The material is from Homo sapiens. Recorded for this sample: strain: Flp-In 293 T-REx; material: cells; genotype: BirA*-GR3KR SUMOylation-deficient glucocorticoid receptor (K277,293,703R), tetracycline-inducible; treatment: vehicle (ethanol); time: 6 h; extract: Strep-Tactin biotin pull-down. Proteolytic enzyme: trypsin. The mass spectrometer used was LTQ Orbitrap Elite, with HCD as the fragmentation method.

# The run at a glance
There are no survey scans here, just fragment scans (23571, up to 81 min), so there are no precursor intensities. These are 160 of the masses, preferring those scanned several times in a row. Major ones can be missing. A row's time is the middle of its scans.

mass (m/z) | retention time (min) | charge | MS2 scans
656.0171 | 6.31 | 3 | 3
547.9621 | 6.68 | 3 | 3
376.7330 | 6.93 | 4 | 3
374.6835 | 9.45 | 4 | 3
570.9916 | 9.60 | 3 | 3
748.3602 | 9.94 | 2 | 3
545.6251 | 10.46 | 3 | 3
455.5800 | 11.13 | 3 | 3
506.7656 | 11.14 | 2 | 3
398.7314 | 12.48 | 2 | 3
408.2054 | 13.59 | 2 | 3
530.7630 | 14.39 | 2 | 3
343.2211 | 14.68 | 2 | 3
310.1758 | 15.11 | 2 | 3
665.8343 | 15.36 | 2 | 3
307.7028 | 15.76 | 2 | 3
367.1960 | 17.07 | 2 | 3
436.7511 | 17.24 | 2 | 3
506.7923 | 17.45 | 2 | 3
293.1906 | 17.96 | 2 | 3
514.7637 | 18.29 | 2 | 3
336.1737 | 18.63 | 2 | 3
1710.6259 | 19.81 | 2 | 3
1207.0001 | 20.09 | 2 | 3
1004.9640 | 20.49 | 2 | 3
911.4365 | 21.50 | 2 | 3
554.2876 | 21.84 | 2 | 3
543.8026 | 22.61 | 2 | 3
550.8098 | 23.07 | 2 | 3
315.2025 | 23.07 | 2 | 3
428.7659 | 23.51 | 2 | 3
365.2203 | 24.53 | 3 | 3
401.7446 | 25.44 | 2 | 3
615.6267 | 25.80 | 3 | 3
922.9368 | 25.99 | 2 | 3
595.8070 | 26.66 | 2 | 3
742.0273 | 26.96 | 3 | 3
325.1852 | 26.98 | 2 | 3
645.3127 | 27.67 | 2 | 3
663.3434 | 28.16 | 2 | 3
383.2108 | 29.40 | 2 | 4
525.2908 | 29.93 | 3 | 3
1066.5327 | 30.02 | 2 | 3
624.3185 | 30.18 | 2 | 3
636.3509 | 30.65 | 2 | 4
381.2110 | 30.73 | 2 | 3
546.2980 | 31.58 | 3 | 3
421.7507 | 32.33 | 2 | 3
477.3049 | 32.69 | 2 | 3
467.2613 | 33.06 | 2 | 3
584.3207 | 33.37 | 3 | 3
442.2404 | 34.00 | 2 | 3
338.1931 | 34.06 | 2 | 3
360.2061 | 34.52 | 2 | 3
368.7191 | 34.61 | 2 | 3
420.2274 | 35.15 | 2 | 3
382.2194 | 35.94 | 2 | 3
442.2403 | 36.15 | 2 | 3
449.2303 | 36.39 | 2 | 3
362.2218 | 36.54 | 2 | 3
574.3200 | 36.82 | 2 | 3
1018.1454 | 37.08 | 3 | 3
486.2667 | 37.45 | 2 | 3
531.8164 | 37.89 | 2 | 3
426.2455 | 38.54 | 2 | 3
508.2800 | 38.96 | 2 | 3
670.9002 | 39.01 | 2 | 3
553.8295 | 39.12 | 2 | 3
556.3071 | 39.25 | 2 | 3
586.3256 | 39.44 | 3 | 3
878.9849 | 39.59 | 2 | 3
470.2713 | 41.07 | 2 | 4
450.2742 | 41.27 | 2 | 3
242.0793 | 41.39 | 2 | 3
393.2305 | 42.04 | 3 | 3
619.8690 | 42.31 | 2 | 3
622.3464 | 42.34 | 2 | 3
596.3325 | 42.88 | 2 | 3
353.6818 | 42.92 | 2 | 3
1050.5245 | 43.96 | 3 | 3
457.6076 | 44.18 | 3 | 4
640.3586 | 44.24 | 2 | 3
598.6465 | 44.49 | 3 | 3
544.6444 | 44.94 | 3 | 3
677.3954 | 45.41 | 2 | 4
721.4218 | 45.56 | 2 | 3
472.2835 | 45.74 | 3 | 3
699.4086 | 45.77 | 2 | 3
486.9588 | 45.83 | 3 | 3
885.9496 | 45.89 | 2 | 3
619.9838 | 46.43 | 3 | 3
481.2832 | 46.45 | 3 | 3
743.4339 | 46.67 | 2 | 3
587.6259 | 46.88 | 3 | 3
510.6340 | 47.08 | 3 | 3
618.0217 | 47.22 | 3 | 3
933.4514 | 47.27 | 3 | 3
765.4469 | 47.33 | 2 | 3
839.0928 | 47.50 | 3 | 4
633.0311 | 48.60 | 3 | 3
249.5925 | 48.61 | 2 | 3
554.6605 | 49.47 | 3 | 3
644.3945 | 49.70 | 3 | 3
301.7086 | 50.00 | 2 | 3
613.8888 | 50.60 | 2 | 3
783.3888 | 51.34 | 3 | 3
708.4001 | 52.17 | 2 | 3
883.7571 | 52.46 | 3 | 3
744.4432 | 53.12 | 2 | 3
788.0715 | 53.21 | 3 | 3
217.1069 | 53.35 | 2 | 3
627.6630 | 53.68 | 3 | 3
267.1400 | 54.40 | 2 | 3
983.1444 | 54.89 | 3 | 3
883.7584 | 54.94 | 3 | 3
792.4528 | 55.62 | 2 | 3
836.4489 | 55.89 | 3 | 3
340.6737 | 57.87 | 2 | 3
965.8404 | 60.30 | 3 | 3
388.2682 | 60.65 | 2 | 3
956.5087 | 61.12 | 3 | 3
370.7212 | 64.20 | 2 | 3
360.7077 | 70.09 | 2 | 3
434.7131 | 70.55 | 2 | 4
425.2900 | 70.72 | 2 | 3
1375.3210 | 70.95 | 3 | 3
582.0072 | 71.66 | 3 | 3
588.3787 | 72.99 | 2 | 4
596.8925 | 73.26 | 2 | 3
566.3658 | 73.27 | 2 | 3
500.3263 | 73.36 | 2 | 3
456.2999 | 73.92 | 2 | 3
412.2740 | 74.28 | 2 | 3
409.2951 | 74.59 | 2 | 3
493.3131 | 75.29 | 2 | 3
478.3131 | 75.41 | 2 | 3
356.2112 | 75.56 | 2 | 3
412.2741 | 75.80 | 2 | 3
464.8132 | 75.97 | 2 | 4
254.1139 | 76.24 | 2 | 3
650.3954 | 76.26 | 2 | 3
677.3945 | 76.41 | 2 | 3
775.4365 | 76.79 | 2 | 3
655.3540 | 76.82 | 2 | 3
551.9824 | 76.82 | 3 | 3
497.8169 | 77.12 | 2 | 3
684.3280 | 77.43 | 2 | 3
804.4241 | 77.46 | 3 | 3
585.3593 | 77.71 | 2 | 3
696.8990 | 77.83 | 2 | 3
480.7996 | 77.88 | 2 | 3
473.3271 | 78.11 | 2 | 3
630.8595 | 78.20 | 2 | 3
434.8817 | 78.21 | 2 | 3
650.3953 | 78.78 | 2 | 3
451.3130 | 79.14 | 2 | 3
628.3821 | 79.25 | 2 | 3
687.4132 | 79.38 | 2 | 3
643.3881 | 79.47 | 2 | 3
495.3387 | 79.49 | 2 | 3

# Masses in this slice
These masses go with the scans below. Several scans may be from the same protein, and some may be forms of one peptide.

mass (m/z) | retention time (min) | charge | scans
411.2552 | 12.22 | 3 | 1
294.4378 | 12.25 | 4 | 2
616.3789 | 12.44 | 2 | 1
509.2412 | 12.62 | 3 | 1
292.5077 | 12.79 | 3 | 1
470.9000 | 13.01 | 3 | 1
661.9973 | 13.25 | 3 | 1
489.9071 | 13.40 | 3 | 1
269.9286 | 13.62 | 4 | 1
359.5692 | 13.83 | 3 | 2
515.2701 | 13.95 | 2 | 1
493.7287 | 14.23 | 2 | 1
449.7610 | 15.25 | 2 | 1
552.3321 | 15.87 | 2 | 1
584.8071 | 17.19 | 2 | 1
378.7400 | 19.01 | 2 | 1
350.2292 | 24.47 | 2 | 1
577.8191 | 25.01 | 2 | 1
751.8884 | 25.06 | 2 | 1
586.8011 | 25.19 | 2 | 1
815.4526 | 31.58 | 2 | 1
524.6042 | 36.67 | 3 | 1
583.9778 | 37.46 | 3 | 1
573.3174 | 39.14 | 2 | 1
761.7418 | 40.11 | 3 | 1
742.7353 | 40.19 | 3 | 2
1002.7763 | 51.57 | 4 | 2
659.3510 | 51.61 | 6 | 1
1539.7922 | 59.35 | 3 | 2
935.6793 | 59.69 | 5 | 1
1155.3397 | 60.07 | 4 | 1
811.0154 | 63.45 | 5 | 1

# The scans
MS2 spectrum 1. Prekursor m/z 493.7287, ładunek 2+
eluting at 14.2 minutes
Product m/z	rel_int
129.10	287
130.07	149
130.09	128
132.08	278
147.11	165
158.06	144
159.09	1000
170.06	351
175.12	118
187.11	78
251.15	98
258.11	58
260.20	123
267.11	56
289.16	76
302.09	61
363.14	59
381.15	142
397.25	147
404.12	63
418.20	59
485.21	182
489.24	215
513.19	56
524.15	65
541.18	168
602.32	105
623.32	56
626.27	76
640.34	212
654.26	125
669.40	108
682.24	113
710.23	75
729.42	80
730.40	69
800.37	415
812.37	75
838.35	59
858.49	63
Call: WC[Carbamidomethyl]NEHLK
Match confidence: 0.99
Labelled peaks:
147.11 → y1
260.20 → y2
397.25 → y3
640.34 → y5
800.37 → y6
129.10 → y1-H2O
130.09 → y1-NH3
623.32 → y5-NH3
710.23 → b5-NH3
485.21 → parent-NH3++
251.15 → HL internal
267.11 → EH internal
363.14 → NEH-H2O internal
381.15 → NEH internal
404.12 → C[Carbamidomethyl]NE internal
541.18 → C[Carbamidomethyl]NEH internal
159.09 → imm. W

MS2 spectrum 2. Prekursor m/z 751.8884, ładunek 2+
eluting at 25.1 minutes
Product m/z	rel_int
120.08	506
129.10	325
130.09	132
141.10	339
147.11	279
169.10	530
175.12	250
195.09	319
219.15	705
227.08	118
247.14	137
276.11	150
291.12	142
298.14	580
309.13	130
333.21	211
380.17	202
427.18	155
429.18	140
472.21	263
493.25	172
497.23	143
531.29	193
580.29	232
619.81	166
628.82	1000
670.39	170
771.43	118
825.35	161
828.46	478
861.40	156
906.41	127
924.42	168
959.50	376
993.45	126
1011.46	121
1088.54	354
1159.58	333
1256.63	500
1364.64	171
Call: FVPAEMGTHTVSVK
Match confidence: 0.99
Labelled peaks:
147.11 → y1
333.21 → y3
670.39 → y6
771.43 → y7
828.46 → y8
959.50 → y9
1088.54 → y10
1159.58 → y11
580.29 → y11++
1256.63 → y12
628.82 → y12++
247.14 → b2
129.10 → y1-H2O
130.09 → y1-NH3
619.81 → y12-H2O++
219.15 → a2
141.10 → PA-CO internal
169.10 → PA internal
298.14 → PAE internal
429.18 → PAEM internal
120.08 → imm. F

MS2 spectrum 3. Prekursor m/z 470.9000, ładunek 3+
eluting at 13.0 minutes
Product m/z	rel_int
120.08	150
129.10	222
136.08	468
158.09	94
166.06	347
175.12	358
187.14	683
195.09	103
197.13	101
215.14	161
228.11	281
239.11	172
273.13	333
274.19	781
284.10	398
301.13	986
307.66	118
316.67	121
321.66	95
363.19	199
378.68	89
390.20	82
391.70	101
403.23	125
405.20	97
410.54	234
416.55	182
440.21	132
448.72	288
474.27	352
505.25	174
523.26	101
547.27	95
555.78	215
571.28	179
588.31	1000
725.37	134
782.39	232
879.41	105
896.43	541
Call: YHTINGHNAEVR
Match confidence: 0.99
Labelled peaks:
175.12 → y1
274.19 → y2
403.23 → y3
474.27 → y4
588.31 → y5
725.37 → y6
363.19 → y6++
782.39 → y7
391.70 → y7++
896.43 → y8
448.72 → y8++
555.78 → y10++
416.55 → y11+++
301.13 → b2
158.09 → y1-NH3
571.28 → y5-NH3
879.41 → y8-NH3
440.21 → y8-NH3++
547.27 → y10-NH3++
273.13 → a2
187.14 → TI-CO internal
195.09 → GH internal
197.13 → TI-H2O internal
215.14 → TI internal
239.11 → HT internal
136.08 → imm. Y

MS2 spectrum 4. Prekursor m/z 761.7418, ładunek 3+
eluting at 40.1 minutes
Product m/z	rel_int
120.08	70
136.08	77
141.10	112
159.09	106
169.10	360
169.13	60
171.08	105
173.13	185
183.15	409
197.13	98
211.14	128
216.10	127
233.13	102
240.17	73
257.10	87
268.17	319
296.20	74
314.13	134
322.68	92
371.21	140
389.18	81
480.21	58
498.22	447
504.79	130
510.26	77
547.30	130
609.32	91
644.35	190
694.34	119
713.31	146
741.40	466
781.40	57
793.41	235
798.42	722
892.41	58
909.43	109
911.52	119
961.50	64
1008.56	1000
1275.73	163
Call: [Carbamidomethyl]-ASPSPTDPVVPAVPIGPPPAGFR
Match confidence: 0.40
Labelled peaks:
547.30 → y5
644.35 → y6
322.68 → y6++
741.40 → y7
371.21 → y7++
798.42 → y8
1008.56 → y10
504.79 → y10++
216.10 → b2
713.31 → b7
909.43 → b9
781.40 → y8-NH3
141.10 → PA-CO internal
169.10 → PA internal
169.13 → PV-CO internal
183.15 → PI-CO internal
197.13 → PV internal
211.14 → PI internal
268.17 → VPA internal
296.20 → PVV internal
314.13 → PTD internal
498.22 → PSPTD internal
510.26 → PTDPV internal
609.32 → PTDPVV internal
120.08 → imm. F

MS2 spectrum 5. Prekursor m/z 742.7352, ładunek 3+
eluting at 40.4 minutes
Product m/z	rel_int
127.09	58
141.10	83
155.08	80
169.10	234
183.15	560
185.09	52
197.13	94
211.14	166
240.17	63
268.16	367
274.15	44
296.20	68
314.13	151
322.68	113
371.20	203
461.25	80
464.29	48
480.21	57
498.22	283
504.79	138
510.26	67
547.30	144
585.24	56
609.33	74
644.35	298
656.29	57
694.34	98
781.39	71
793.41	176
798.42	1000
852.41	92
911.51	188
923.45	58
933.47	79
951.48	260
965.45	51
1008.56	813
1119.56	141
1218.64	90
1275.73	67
Call: ASPSPTDPVVPAVPIGPPPAGFR
Match confidence: 0.90
Labelled peaks:
547.30 → y5
274.15 → y5++
644.35 → y6
322.68 → y6++
371.20 → y7++
798.42 → y8
911.51 → y9
1008.56 → y10
504.79 → y10++
1275.73 → y13
656.29 → b7
852.41 → b9
951.48 → b10
1119.56 → b12
1218.64 → b13
781.39 → y8-NH3
933.47 → b10-H2O
127.09 → GP-CO internal
141.10 → PA-CO internal
155.08 → GP internal
169.10 → PA internal
183.15 → PI-CO internal
185.09 → SP internal
197.13 → PV internal
211.14 → PI internal
268.16 → VPA internal
296.20 → PVV internal
314.13 → PTD internal
464.29 → PVVPA internal
498.22 → PSPTD internal
510.26 → PTDPV internal
609.33 → PTDPVV internal

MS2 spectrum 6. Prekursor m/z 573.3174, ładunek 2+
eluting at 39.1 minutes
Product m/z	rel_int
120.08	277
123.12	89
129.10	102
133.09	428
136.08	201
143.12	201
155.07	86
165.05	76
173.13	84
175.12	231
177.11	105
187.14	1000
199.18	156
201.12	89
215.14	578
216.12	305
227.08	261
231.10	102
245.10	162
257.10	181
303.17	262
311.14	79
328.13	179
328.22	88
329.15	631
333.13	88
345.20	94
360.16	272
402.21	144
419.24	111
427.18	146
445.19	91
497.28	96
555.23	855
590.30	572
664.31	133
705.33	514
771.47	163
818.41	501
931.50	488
Call: TLLLDGNPFR
Match confidence: 0.99
Labelled peaks:
175.12 → y1
419.24 → y3
590.30 → y5
705.33 → y6
818.41 → y7
931.50 → y8
215.14 → b2
328.22 → b3
402.21 → y3-NH3
187.14 → a2
120.08 → imm. F

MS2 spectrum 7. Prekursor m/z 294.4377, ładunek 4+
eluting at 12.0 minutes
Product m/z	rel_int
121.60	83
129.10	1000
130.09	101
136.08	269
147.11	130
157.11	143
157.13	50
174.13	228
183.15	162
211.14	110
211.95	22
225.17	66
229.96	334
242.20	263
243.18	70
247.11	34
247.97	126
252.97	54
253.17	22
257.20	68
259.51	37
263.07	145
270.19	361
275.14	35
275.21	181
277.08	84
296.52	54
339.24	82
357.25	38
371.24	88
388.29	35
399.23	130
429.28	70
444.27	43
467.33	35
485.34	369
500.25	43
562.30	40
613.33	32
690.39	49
Call: RLEYKPIKK
Match confidence: 0.99
Labelled peaks:
147.11 → y1
275.21 → y2
388.29 → y3
485.34 → y4
243.18 → y4++
259.51 → y6+++
270.19 → b2
399.23 → b3
562.30 → b4
690.39 → b5
129.10 → y1-H2O
130.09 → y1-NH3
257.20 → y2-H2O
467.33 → y4-H2O
444.27 → y7-H2O++
253.17 → b2-NH3
242.20 → a2
371.24 → a3
183.15 → PI-CO internal
211.14 → PI internal
339.24 → KPI internal
136.08 → imm. Y

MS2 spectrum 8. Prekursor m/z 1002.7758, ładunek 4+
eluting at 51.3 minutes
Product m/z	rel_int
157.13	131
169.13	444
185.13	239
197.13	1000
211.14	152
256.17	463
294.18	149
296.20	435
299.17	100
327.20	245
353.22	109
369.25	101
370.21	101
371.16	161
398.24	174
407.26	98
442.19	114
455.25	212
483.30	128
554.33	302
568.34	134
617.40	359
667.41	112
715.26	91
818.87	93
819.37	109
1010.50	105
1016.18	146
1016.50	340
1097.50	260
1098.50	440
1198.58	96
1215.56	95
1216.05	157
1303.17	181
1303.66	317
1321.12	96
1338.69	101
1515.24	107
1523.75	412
Call: AIAIAAGVPVVPGTDAPITSLH[Carbamidomethyl]EAHEFSNTYGFPIIFK
Match confidence: 0.15
Competing matches: AIAIAAGVPVVPGTDAPITSLHEAH[Carbamidomethyl]EFSNTYGFPIIFK (confidence 0.15)
Labelled peaks, taking the likeliest candidate:
294.18 → y2
407.26 → y3
617.40 → y5
1303.17 → y22++
1338.69 → y23++
1523.75 → y27++
1016.18 → y27+++
185.13 → b2
256.17 → b3
369.25 → b4
568.34 → b7
667.41 → b8
1515.24 → y27-NH3++
157.13 → a2
296.20 → VPV internal
299.17 → AAGV internal
327.20 → AIAA internal
353.22 → GVPV internal
371.16 → PGTD internal
442.19 → PGTDA internal
1016.50 → y27+++ M+1
1303.66 → y22++ M+1

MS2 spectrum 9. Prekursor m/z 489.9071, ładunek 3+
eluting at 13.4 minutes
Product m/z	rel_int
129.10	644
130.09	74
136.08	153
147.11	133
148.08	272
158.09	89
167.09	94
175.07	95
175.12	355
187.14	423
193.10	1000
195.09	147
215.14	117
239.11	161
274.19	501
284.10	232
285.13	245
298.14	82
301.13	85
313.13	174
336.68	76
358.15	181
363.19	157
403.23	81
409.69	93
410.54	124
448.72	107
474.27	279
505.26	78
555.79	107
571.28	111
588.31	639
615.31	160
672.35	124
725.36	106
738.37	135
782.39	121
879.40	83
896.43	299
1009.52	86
Relative to scan 3, the neutral mass is about 57.02 Da heavier. Shared peaks include that scan's y3, y4, y5, y6++, y7, y8, y8++ and y10++. Moved by the same mass: scan 3's b2 to 358.15.
Call: [Carbamidomethyl]-YHTINGHNAEVR
Match confidence: 0.65
Competing matches: YH[Carbamidomethyl]TINGHNAEVR (confidence 0.05)
Labelled peaks, taking the likeliest candidate:
175.12 → y1
274.19 → y2
403.23 → y3
474.27 → y4
588.31 → y5
363.19 → y6++
782.39 → y7
896.43 → y8
448.72 → y8++
1009.52 → y9
505.26 → y9++
555.79 → y10++
358.15 → b2
158.09 → y1-NH3
571.28 → y5-NH3
879.40 → y8-NH3
615.31 → y11-H2O++
193.10 → a1
167.09 → GH-CO internal
187.14 → TI-CO internal
195.09 → GH internal
215.14 → TI internal
239.11 → HT internal
136.08 → imm. Y

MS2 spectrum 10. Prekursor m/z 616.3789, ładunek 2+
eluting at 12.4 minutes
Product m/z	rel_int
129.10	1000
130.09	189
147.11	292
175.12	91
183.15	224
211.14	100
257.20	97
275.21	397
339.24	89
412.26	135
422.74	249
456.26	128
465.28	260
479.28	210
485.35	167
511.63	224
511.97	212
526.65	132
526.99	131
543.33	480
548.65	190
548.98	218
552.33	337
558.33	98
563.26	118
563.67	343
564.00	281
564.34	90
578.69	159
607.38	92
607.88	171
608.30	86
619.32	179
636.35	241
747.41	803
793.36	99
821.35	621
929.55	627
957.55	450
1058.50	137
Compared with scan 7, the neutral mass is about 57.02 Da heavier. Shared peaks include scan 7's y1, y2 and y4. Shifted by that mass: that scan's b3 to 456.26, b4 to 619.32, b5 to 747.41.
Call: [Carbamidomethyl]-RLEYKPIKK
Match confidence: 0.65
Labelled peaks:
147.11 → y1
275.21 → y2
485.35 → y4
456.26 → b3
619.32 → b4
747.41 → b5
422.74 → b6++
957.55 → b7
479.28 → b7++
543.33 → b8++
129.10 → y1-H2O
130.09 → y1-NH3
257.20 → y2-H2O
929.55 → a7
607.38 → parent-H2O++
339.24 → KPI internal

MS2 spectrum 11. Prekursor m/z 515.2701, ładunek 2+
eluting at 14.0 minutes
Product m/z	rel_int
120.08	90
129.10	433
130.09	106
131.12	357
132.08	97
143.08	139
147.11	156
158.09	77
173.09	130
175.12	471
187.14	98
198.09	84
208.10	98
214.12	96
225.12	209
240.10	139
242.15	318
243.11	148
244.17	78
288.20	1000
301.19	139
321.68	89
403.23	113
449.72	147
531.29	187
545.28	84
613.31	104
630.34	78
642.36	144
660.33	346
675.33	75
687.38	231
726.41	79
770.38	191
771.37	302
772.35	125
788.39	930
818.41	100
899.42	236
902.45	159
Call: LQQEQDLR
Match confidence: 0.99
Labelled peaks:
175.12 → y1
288.20 → y2
403.23 → y3
531.29 → y4
660.33 → y5
788.39 → y6
242.15 → b2
158.09 → y1-NH3
770.38 → y6-H2O
771.37 → y6-NH3
899.42 → y7-NH3
449.72 → y7-H2O++
225.12 → b2-NH3

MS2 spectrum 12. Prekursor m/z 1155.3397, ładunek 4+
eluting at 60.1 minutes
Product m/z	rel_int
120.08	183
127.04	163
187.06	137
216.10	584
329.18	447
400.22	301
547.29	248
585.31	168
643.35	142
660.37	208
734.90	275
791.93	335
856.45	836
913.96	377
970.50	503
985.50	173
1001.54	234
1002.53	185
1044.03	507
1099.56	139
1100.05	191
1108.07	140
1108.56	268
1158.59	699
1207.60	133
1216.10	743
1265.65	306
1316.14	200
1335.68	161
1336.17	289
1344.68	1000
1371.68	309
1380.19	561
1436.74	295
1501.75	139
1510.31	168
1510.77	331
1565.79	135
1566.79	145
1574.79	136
Call: TNIAFLQNVLNNQQFLAGTVDTQFIDENPELFQLRPAQNR as its M+1 isotope
Match confidence: 0.25
Competing matches: TNIAFLQNVLNNQQ[Deamidated]FLAGTVDTQFIDENPELFQLRPAQNR (confidence 0.25); TNIAFLQ[Deamidated]NVLNNQQFLAGTVDTQFIDENPELFQLRPAQNR (confidence 0.15); TNIAFLQN[Deamidated]VLNNQQFLAGTVDTQFIDENPELFQLRPAQNR (confidence 0.10)
Labelled peaks, taking the likeliest candidate:
585.31 → y5
734.90 → y12++
791.93 → y13++
856.45 → y14++
913.96 → y15++
970.50 → y16++
1044.03 → y17++
1108.07 → y18++
1158.59 → y19++
1216.10 → y20++
1265.65 → y21++
1316.14 → y22++
1344.68 → y23++
1380.19 → y24++
1436.74 → y25++
216.10 → b2
329.18 → b3
400.22 → b4
547.29 → b5
660.37 → b6
1001.54 → b9
1099.56 → y18-NH3++
1207.60 → y20-NH3++
1335.68 → y23-H2O++
1336.17 → y23-NH3++
1371.68 → y24-NH3++
1501.75 → y26-NH3++
643.35 → b6-NH3
120.08 → imm. F
1108.56 → y18++ M+1

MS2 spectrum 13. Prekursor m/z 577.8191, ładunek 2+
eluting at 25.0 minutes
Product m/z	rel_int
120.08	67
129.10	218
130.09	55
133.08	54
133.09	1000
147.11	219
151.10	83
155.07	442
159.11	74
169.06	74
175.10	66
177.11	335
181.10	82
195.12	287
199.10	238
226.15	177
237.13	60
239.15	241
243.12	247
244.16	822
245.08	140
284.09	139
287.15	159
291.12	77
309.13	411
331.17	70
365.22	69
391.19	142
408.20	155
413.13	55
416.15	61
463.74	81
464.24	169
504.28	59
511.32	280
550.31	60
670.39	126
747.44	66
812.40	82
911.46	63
Call: NGHVGISFVPK
Match confidence: 0.99
Labelled peaks:
147.11 → y1
244.16 → y2
747.44 → y7
309.13 → b3
408.20 → b4
812.40 → b8
129.10 → y1-H2O
130.09 → y1-NH3
226.15 → y2-H2O
365.22 → y7-H2O++
291.12 → b3-H2O
120.08 → imm. F

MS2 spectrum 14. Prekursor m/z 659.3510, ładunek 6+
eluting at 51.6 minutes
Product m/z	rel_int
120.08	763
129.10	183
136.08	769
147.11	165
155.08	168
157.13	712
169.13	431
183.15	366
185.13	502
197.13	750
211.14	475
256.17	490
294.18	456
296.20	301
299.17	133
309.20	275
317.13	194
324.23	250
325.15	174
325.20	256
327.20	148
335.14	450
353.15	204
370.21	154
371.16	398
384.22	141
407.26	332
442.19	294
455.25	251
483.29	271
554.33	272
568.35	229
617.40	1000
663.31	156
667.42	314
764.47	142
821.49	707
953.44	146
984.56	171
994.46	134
Call: AIAIAAGVPVVPGTDAPITSLHEAHEFSNTYGFPIIFK
Match confidence: 0.90
Labelled peaks:
147.11 → y1
294.18 → y2
407.26 → y3
617.40 → y5
309.20 → y5++
821.49 → y7
984.56 → y8
185.13 → b2
256.17 → b3
568.35 → b7
667.42 → b8
764.47 → b9
129.10 → y1-H2O
157.13 → a2
155.08 → PG internal
169.13 → VP-CO internal
183.15 → PI-CO internal
197.13 → VP internal
211.14 → PI internal
296.20 → VPV internal
299.17 → AAGV internal
324.23 → PII internal
327.20 → AIAA internal
371.16 → PGTD internal
442.19 → PGTDA internal
120.08 → imm. F
136.08 → imm. Y

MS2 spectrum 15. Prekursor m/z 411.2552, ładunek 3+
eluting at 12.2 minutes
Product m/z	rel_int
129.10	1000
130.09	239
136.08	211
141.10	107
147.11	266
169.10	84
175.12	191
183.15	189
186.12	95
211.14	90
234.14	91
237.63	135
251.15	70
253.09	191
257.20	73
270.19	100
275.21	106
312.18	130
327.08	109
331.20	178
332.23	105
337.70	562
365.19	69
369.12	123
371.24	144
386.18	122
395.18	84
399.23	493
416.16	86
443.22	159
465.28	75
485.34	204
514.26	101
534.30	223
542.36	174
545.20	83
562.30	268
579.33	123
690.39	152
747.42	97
Against scan 7, the neutral mass is about 57.02 Da heavier. The peaks in common include scan 7's b2, b3, b4, y1, y2 and y4. Moved by the same mass: scan 7's b5 to 747.42.
Call: RLEYK[Carbamidomethyl]PIKK
Match confidence: 0.60
Competing matches: RLEYKPIK[Carbamidomethyl]K (confidence 0.10)
Labelled peaks, taking the likeliest candidate:
147.11 → y1
275.21 → y2
485.34 → y4
270.19 → b2
399.23 → b3
562.30 → b4
747.42 → b5
129.10 → y1-H2O
130.09 → y1-NH3
257.20 → y2-H2O
371.24 → a3
534.30 → a4
136.08 → imm. Y

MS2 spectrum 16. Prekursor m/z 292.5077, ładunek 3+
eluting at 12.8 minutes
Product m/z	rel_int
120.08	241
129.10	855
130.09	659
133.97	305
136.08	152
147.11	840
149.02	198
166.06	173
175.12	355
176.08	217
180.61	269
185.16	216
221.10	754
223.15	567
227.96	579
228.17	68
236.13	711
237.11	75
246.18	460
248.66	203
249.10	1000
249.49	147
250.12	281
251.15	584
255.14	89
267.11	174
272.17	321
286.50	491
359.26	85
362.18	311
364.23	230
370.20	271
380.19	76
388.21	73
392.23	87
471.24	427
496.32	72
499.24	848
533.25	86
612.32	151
Call: EHLHIVK
Match confidence: 0.99
Labelled peaks:
147.11 → y1
246.18 → y2
359.26 → y3
496.32 → y4
248.66 → y4++
249.49 → y6+++
267.11 → b2
380.19 → b3
129.10 → y1-H2O
130.09 → y1-NH3
228.17 → y2-H2O
249.10 → b2-H2O
362.18 → b3-H2O
499.24 → b4-H2O
250.12 → b4-H2O++
612.32 → b5-H2O
286.50 → parent-H2O+++
223.15 → HL-CO internal
251.15 → HL internal
364.23 → LHI internal
388.21 → HLH internal

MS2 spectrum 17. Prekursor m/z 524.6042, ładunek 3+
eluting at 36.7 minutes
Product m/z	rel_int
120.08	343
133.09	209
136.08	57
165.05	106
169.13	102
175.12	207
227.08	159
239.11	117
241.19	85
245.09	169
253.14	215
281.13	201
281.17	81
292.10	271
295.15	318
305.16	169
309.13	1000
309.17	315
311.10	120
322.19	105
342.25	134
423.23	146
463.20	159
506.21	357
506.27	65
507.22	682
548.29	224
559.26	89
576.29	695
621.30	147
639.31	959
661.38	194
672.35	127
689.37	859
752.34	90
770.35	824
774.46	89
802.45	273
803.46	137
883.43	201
Call: NH[Carbamidomethyl]PGLLLMDTTFR
Match confidence: 0.40
Competing matches: [Carbamidomethyl]-NHPGLLLMDTTFR (confidence 0.30)
Labelled peaks, taking the likeliest candidate:
175.12 → y1
322.19 → y2
423.23 → y3
639.31 → y5
770.35 → y6
883.43 → y7
309.13 → b2
463.20 → b4
576.29 → b5
689.37 → b6
802.45 → b7
305.16 → y2-NH3
506.27 → y4-H2O
621.30 → y5-H2O
752.34 → y6-H2O
292.10 → b2-NH3
559.26 → b5-NH3
672.35 → b6-NH3
281.13 → a2
548.29 → a5
774.46 → a7
120.08 → imm. F

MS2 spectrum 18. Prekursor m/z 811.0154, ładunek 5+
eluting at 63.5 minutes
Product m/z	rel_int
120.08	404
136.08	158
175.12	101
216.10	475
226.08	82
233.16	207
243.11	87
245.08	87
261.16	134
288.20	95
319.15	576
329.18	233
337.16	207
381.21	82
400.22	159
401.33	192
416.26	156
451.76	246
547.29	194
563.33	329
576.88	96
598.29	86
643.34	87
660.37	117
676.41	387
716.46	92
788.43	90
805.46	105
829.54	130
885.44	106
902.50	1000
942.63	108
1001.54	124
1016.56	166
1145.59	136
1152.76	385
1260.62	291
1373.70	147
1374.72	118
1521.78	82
Call: TNIAFLQNVLNNQQFLAGTVDTQFIDENPELFQLR
Match confidence: 0.99
Labelled peaks:
175.12 → y1
288.20 → y2
416.26 → y3
563.33 → y4
676.41 → y5
805.46 → y6
902.50 → y7
451.76 → y7++
1016.56 → y8
1145.59 → y9
1260.62 → y10
1373.70 → y11
216.10 → b2
329.18 → b3
400.22 → b4
547.29 → b5
660.37 → b6
788.43 → b7
1001.54 → b9
643.34 → b6-NH3
885.44 → b8-NH3
233.16 → FL-CO internal
243.11 → QN internal
245.08 → DE internal
261.16 → FL internal
120.08 → imm. F

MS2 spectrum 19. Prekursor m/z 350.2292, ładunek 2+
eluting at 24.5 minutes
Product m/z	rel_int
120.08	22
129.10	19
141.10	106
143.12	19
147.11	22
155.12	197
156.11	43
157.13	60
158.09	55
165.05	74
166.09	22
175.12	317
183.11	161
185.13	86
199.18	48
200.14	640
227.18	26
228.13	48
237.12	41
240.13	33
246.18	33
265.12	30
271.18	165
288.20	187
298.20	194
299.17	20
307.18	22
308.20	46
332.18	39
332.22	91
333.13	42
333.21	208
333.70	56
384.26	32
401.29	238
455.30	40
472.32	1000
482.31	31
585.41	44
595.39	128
Call: VAGALLR
Match confidence: 0.85
Labelled peaks:
175.12 → y1
288.20 → y2
401.29 → y3
472.32 → y4
228.13 → b3
299.17 → b4
158.09 → y1-NH3
271.18 → y2-NH3
384.26 → y3-NH3
455.30 → y4-NH3
143.12 → a2
200.14 → a3
157.13 → AL-CO internal
185.13 → AL internal
199.18 → LL-CO internal
227.18 → LL internal

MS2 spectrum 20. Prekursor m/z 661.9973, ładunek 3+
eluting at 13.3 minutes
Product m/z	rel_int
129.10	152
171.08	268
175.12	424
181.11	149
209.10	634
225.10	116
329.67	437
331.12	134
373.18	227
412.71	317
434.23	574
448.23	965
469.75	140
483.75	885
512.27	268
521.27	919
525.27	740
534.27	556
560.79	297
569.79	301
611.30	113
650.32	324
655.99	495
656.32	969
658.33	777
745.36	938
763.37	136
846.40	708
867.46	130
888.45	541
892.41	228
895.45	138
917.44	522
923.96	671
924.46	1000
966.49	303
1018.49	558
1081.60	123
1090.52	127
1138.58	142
Call: HAFRPTNAATATSHSTASR
Match confidence: 0.99
Labelled peaks:
175.12 → y1
434.23 → y4
521.27 → y5
658.33 → y6
329.67 → y6++
745.36 → y7
373.18 → y7++
846.40 → y8
917.44 → y9
1018.49 → y10
888.45 → y17++
923.96 → y18++
209.10 → b2
512.27 → b4
412.71 → b7++
895.45 → b8
448.23 → b8++
966.49 → b9
483.75 → b9++
534.27 → b10++
1138.58 → b11
569.79 → b11++
525.27 → b10-H2O++
560.79 → b11-H2O++
611.30 → b12-H2O++
181.11 → a2
867.46 → a8
655.99 → parent-H2O+++
656.32 → parent-NH3+++
225.10 → SH internal
924.46 → y18++ M+1

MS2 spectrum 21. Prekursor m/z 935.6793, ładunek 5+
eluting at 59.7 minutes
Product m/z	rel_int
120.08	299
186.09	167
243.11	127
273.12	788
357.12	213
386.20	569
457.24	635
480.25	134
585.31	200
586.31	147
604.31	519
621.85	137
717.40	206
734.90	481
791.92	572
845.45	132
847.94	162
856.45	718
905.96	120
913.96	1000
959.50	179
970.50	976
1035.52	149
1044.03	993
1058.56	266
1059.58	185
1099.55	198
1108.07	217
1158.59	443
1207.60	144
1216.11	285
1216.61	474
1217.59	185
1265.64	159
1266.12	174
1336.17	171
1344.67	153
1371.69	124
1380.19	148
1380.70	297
Call: [Carbamidomethyl]-TNIAFLQNVLNNQQFLAGTVDTQFIDENPELFQLRPAQNR
Match confidence: 0.75
Labelled peaks:
585.31 → y5
621.85 → y10++
734.90 → y12++
791.92 → y13++
856.45 → y14++
913.96 → y15++
970.50 → y16++
1044.03 → y17++
1108.07 → y18++
1158.59 → y19++
1216.11 → y20++
1265.64 → y21++
1344.67 → y23++
1380.19 → y24++
273.12 → b2
386.20 → b3
457.24 → b4
604.31 → b5
717.40 → b6
845.45 → b7
959.50 → b8
1058.56 → b9
847.94 → y14-NH3++
1035.52 → y17-NH3++
1099.55 → y18-NH3++
1207.60 → y20-NH3++
1336.17 → y23-NH3++
1371.69 → y24-NH3++
586.31 → b5-H2O
243.11 → QN internal
120.08 → imm. F
1216.61 → y20++ M+1
1380.70 → y24++ M+1

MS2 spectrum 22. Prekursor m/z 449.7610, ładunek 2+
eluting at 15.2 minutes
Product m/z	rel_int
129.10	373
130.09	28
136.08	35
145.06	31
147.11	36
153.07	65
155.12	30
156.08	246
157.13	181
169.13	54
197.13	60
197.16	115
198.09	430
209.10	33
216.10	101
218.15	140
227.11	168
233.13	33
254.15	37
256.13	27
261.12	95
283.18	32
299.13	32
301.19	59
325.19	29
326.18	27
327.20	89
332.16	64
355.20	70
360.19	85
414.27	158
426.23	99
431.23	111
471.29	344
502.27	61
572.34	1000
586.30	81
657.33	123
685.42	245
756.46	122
Call: KIAPYVAH
Match confidence: 0.85
Labelled peaks:
156.08 → y1
227.11 → y2
326.18 → y3
586.30 → y5
657.33 → y6
209.10 → y2-H2O
197.13 → b4-NH3++
136.08 → imm. Y

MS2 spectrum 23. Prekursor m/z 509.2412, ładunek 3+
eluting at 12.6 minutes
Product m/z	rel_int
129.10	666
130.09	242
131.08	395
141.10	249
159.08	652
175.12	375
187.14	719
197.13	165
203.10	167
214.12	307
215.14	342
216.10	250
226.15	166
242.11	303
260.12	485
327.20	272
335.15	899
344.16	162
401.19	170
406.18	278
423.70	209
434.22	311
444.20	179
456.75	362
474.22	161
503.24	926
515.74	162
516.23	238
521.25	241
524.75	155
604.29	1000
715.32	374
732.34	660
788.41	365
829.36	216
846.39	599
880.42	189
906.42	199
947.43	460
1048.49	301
Call: unassigned

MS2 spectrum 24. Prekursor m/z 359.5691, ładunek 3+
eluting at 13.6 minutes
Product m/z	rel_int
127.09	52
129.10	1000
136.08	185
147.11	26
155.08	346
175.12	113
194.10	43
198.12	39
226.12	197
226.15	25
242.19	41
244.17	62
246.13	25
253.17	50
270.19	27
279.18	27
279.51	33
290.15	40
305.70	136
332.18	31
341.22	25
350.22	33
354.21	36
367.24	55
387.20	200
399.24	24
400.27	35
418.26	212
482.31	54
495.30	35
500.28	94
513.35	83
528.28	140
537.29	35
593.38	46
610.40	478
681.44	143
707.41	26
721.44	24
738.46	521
Call: LKPGAPLRPK
Match confidence: 0.99
Labelled peaks:
147.11 → y1
244.17 → y2
400.27 → y3
513.35 → y4
610.40 → y5
305.70 → y5++
681.44 → y6
341.22 → y6++
738.46 → y7
418.26 → y8++
279.18 → y8+++
482.31 → y9++
242.19 → b2
129.10 → y1-H2O
226.15 → y2-H2O
593.38 → y5-NH3
721.44 → y7-NH3
226.12 → PGA internal
354.21 → KPGA internal
367.24 → PLR internal

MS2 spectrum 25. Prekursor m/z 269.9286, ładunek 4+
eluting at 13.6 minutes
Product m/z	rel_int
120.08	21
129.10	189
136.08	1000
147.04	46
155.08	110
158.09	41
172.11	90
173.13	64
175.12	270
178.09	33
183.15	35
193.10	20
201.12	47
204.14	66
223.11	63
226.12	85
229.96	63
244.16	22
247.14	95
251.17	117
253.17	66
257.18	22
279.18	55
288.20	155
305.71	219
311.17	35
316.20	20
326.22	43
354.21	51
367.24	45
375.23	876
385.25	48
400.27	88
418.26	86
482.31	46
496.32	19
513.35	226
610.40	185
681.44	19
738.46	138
Same neutral mass as scan 24, in a different charge state and at about the same time. The peaks in common include scan 24's y4, y5, y5++, y6, y7, y8++, y8+++ and y9++.
Call: LKPGAPLRPK
Match confidence: 0.99
Labelled peaks:
244.16 → y2
400.27 → y3
513.35 → y4
257.18 → y4++
610.40 → y5
305.71 → y5++
204.14 → y5+++
681.44 → y6
738.46 → y7
418.26 → y8++
279.18 → y8+++
482.31 → y9++
129.10 → y1-H2O
496.32 → y4-NH3
226.12 → PGA internal
354.21 → KPGA internal
367.24 → PLR internal

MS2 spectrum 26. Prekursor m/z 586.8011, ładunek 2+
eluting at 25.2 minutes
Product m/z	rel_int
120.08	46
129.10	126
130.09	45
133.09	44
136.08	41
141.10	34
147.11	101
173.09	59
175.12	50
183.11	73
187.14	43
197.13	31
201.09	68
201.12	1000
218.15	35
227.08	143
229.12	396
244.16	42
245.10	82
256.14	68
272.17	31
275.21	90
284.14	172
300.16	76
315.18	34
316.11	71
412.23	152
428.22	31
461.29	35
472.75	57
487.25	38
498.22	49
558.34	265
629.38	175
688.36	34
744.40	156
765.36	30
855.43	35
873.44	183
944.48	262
Call: DLAEDAPWKK
Match confidence: 0.99
Labelled peaks:
147.11 → y1
275.21 → y2
461.29 → y3
558.34 → y4
629.38 → y5
744.40 → y6
873.44 → y7
944.48 → y8
472.75 → y8++
229.12 → b2
300.16 → b3
129.10 → y1-H2O
130.09 → y1-NH3
855.43 → y7-H2O
428.22 → y7-H2O++
201.12 → a2
173.09 → AE-CO internal
201.09 → AE internal
256.14 → PW-CO internal
284.14 → PW internal
315.18 → WK internal
316.11 → AED internal
412.23 → PWK internal

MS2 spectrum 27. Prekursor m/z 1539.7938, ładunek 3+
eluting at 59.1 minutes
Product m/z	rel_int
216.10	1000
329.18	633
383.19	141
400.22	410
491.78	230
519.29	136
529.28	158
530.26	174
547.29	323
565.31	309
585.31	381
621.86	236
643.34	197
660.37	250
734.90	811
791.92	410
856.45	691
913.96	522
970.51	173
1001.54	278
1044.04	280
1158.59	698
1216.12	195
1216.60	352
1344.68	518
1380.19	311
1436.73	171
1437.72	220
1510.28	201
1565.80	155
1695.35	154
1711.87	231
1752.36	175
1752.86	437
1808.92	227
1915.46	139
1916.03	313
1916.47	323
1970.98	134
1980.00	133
Relative to scan 18, the neutral mass is about 566.32 Da heavier. The peaks in common include that scan's b2, b3, b4, b5, b6 and b9. Shifted by that mass, divided by the ion's charge: that scan's y7++ to 734.90 (y12++ here), y9 to 1711.87 (y14 here).
Call: TNIAFLQNVLNNQQFLAGTVDTQFIDENPELFQLRPAQNR
Match confidence: 0.99
Labelled peaks:
585.31 → y5
491.78 → y8++
565.31 → y9++
621.86 → y10++
734.90 → y12++
791.92 → y13++
1711.87 → y14
856.45 → y14++
913.96 → y15++
970.51 → y16++
1044.04 → y17++
1158.59 → y19++
1344.68 → y23++
1380.19 → y24++
1436.73 → y25++
1510.28 → y26++
1695.35 → y29++
1752.36 → y30++
1808.92 → y31++
1915.46 → y33++
216.10 → b2
329.18 → b3
400.22 → b4
547.29 → b5
660.37 → b6
1001.54 → b9
1565.80 → y13-NH3
1970.98 → y34-NH3++
383.19 → b4-NH3
529.28 → b5-H2O
530.26 → b5-NH3
643.34 → b6-NH3
519.29 → a5
1752.86 → y30++ M+1

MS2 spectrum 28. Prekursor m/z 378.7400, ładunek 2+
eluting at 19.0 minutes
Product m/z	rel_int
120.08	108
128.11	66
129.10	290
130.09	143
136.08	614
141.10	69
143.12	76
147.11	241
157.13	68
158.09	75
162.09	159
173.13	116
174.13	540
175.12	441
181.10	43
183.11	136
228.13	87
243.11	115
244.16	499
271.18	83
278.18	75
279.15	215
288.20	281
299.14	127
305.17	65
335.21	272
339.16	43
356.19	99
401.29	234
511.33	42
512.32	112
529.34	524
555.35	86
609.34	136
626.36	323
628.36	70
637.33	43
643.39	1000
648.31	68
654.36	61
Call: GLGQLIR
Match confidence: 0.55
Competing matches: NIAGLIR (confidence 0.10)
Labelled peaks, taking the likeliest candidate:
175.12 → y1
288.20 → y2
401.29 → y3
529.34 → y4
228.13 → b3
356.19 → b4
158.09 → y1-NH3
271.18 → y2-NH3
511.33 → y4-H2O
512.32 → y4-NH3
339.16 → b4-NH3
143.12 → a2

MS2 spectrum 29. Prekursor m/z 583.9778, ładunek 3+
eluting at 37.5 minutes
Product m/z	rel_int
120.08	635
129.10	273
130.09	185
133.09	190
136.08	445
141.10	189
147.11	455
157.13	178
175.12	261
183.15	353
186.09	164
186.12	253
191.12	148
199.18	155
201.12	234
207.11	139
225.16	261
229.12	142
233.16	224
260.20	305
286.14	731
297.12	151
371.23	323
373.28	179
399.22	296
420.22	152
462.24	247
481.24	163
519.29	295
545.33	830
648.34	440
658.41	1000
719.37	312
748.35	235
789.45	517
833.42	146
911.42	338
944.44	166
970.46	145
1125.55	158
Call: [Carbamidomethyl]-KAYVEANQMLGDLIK
Match confidence: 0.85
Labelled peaks:
147.11 → y1
260.20 → y2
373.28 → y3
545.33 → y5
658.41 → y6
789.45 → y7
186.12 → b1
420.22 → b3
519.29 → b4
648.34 → b5
719.37 → b6
833.42 → b7
481.24 → b8++
129.10 → y1-H2O
130.09 → y1-NH3
120.08 → b2-H2O++
944.44 → b8-NH3
186.09 → AN internal
201.12 → VE-CO internal
229.12 → VE internal
286.14 → LGD internal
399.22 → LGDL internal
136.08 → imm. Y

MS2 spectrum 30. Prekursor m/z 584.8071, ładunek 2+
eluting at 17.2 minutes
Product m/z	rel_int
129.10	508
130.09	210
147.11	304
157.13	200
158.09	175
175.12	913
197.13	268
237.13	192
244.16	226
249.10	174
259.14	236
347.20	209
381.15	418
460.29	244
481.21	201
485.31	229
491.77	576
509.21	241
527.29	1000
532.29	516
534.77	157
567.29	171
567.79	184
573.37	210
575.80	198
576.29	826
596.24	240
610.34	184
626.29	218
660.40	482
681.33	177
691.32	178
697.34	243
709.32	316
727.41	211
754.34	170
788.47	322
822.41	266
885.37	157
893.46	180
Call: unidentified

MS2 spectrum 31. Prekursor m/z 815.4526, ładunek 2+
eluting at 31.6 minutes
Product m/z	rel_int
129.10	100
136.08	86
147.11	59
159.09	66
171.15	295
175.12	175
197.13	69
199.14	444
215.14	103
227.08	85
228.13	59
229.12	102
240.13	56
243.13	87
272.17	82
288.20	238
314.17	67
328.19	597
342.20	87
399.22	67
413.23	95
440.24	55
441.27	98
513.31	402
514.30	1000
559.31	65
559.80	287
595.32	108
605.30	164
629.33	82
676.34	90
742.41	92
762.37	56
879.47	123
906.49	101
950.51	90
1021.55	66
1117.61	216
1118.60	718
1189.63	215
Call: VVEIAPAAHLDPQ[Deamidated]LR
Match confidence: 0.95
Labelled peaks:
175.12 → y1
288.20 → y2
514.30 → y4
629.33 → y5
742.41 → y6
879.47 → y7
440.24 → y7++
950.51 → y8
1021.55 → y9
1118.60 → y10
559.80 → y10++
1189.63 → y11
595.32 → y11++
199.14 → b2
328.19 → b3
441.27 → b4
171.15 → a2
215.14 → EI-CO internal
229.12 → VE internal
240.13 → APA internal
243.13 → EI internal
314.17 → EIA internal
342.20 → VEI internal
605.30 → PAAHLD internal

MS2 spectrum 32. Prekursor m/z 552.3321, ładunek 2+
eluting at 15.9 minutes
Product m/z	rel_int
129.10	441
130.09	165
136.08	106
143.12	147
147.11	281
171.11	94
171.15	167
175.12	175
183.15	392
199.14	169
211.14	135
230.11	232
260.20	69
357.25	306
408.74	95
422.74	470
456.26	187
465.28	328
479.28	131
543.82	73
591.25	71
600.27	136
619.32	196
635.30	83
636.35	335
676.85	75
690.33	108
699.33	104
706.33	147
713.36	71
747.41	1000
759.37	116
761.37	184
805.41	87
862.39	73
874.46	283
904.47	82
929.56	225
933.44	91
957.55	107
Call: [Carbamidomethyl]-RLEYKPIK
Match confidence: 0.65
Labelled peaks:
147.11 → y1
260.20 → y2
357.25 → y3
456.26 → b3
619.32 → b4
747.41 → b5
422.74 → b6++
957.55 → b7
479.28 → b7++
129.10 → y1-H2O
130.09 → y1-NH3
929.56 → a7
136.08 → imm. Y

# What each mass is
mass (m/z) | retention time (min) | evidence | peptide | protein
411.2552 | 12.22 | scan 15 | RLEYK[Carbamidomethyl]PIKK (uncertain) | PC, if the peptide is right
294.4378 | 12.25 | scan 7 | RLEYKPIKK | PC
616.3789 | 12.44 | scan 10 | [Carbamidomethyl]-RLEYKPIKK (uncertain) | PC, if the peptide is right
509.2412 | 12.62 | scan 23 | no label | -
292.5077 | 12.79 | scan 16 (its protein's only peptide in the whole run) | EHLHIVK | LMAN1 (rests on one peptide)
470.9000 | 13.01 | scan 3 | YHTINGHNAEVR | HNRNPA2B1
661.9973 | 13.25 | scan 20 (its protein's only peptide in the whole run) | HAFRPTNAATATSHSTASR | PLEKHA1 (rests on one peptide)
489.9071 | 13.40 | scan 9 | [Carbamidomethyl]-YHTINGHNAEVR (uncertain) | HNRNPA2B1, if the peptide is right
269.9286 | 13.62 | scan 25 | LKPGAPLRPK | FLNA
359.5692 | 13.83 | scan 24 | LKPGAPLRPK | FLNA
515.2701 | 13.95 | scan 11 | LQQEQDLR | PHIP
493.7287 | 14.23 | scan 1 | WC[Carbamidomethyl]NEHLK | FLNA (or a close relative)
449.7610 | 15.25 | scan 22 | KIAPYVAH | PC
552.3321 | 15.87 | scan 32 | [Carbamidomethyl]-RLEYKPIK (uncertain) | PC, if the peptide is right
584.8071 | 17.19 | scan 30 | no label | -
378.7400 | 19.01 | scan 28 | GLGQLIR (uncertain) | -
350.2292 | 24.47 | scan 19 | VAGALLR | FANCI
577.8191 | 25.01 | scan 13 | NGHVGISFVPK | FLNA
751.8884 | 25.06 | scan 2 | FVPAEMGTHTVSVK | FLNA
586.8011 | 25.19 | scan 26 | DLAEDAPWKK | FLNA (or a close relative)
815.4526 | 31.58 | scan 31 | VVEIAPAAHLDPQ[Deamidated]LR | PC
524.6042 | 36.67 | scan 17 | NH[Carbamidomethyl]PGLLLMDTTFR (only a guess) | PC, if the peptide is right
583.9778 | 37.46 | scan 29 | [Carbamidomethyl]-KAYVEANQMLGDLIK | PC
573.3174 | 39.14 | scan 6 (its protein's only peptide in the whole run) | TLLLDGNPFR | LRRC40 (rests on one peptide)
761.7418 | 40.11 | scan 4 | [Carbamidomethyl]-ASPSPTDPVVPAVPIGPPPAGFR (only a guess) | PC, if the peptide is right
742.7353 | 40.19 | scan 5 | ASPSPTDPVVPAVPIGPPPAGFR | PC
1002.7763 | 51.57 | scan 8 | AIAIAAGVPVVPGTDAPITSLH[Carbamidomethyl]EAHEFSNTYGFPIIFK (only a guess) | PC, if the peptide is right
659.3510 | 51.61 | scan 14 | AIAIAAGVPVVPGTDAPITSLHEAHEFSNTYGFPIIFK | PC
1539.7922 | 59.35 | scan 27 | TNIAFLQNVLNNQQFLAGTVDTQFIDENPELFQLRPAQNR | PC
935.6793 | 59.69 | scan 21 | [Carbamidomethyl]-TNIAFLQNVLNNQQFLAGTVDTQFIDENPELFQLRPAQNR (uncertain) | PC, if the peptide is right
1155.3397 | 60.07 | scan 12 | TNIAFLQNVLNNQQFLAGTVDTQFIDENPELFQLRPAQNR as its M+1 isotope (only a guess) | PC, if the peptide is right
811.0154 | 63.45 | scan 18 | TNIAFLQNVLNNQQFLAGTVDTQFIDENPELFQLR | PC

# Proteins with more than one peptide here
- Scans 1, 2, 13, 24, 25 and 26: 5 peptides of Filamin-A (FLNA, P21333). These scans cover residues 34-43, 52-58, 269-278, 2004-2014 and 2202-2215 of its 2647 residues. 2 of the peptides could also come from a close relative.
- Scans 5, 7, 14, 18, 22, 27, 29 and 31: 8 peptides of Pyruvate carboxylase, mitochondrial (PC, P11498). These scans cover residues 31-39, 157-194, 274-288, 457-496, 520-542, 589-596 and 892-906 of its 1178 residues. Scans 4, 8, 10, 12, 15, 17, 21 and 32 may belong here too.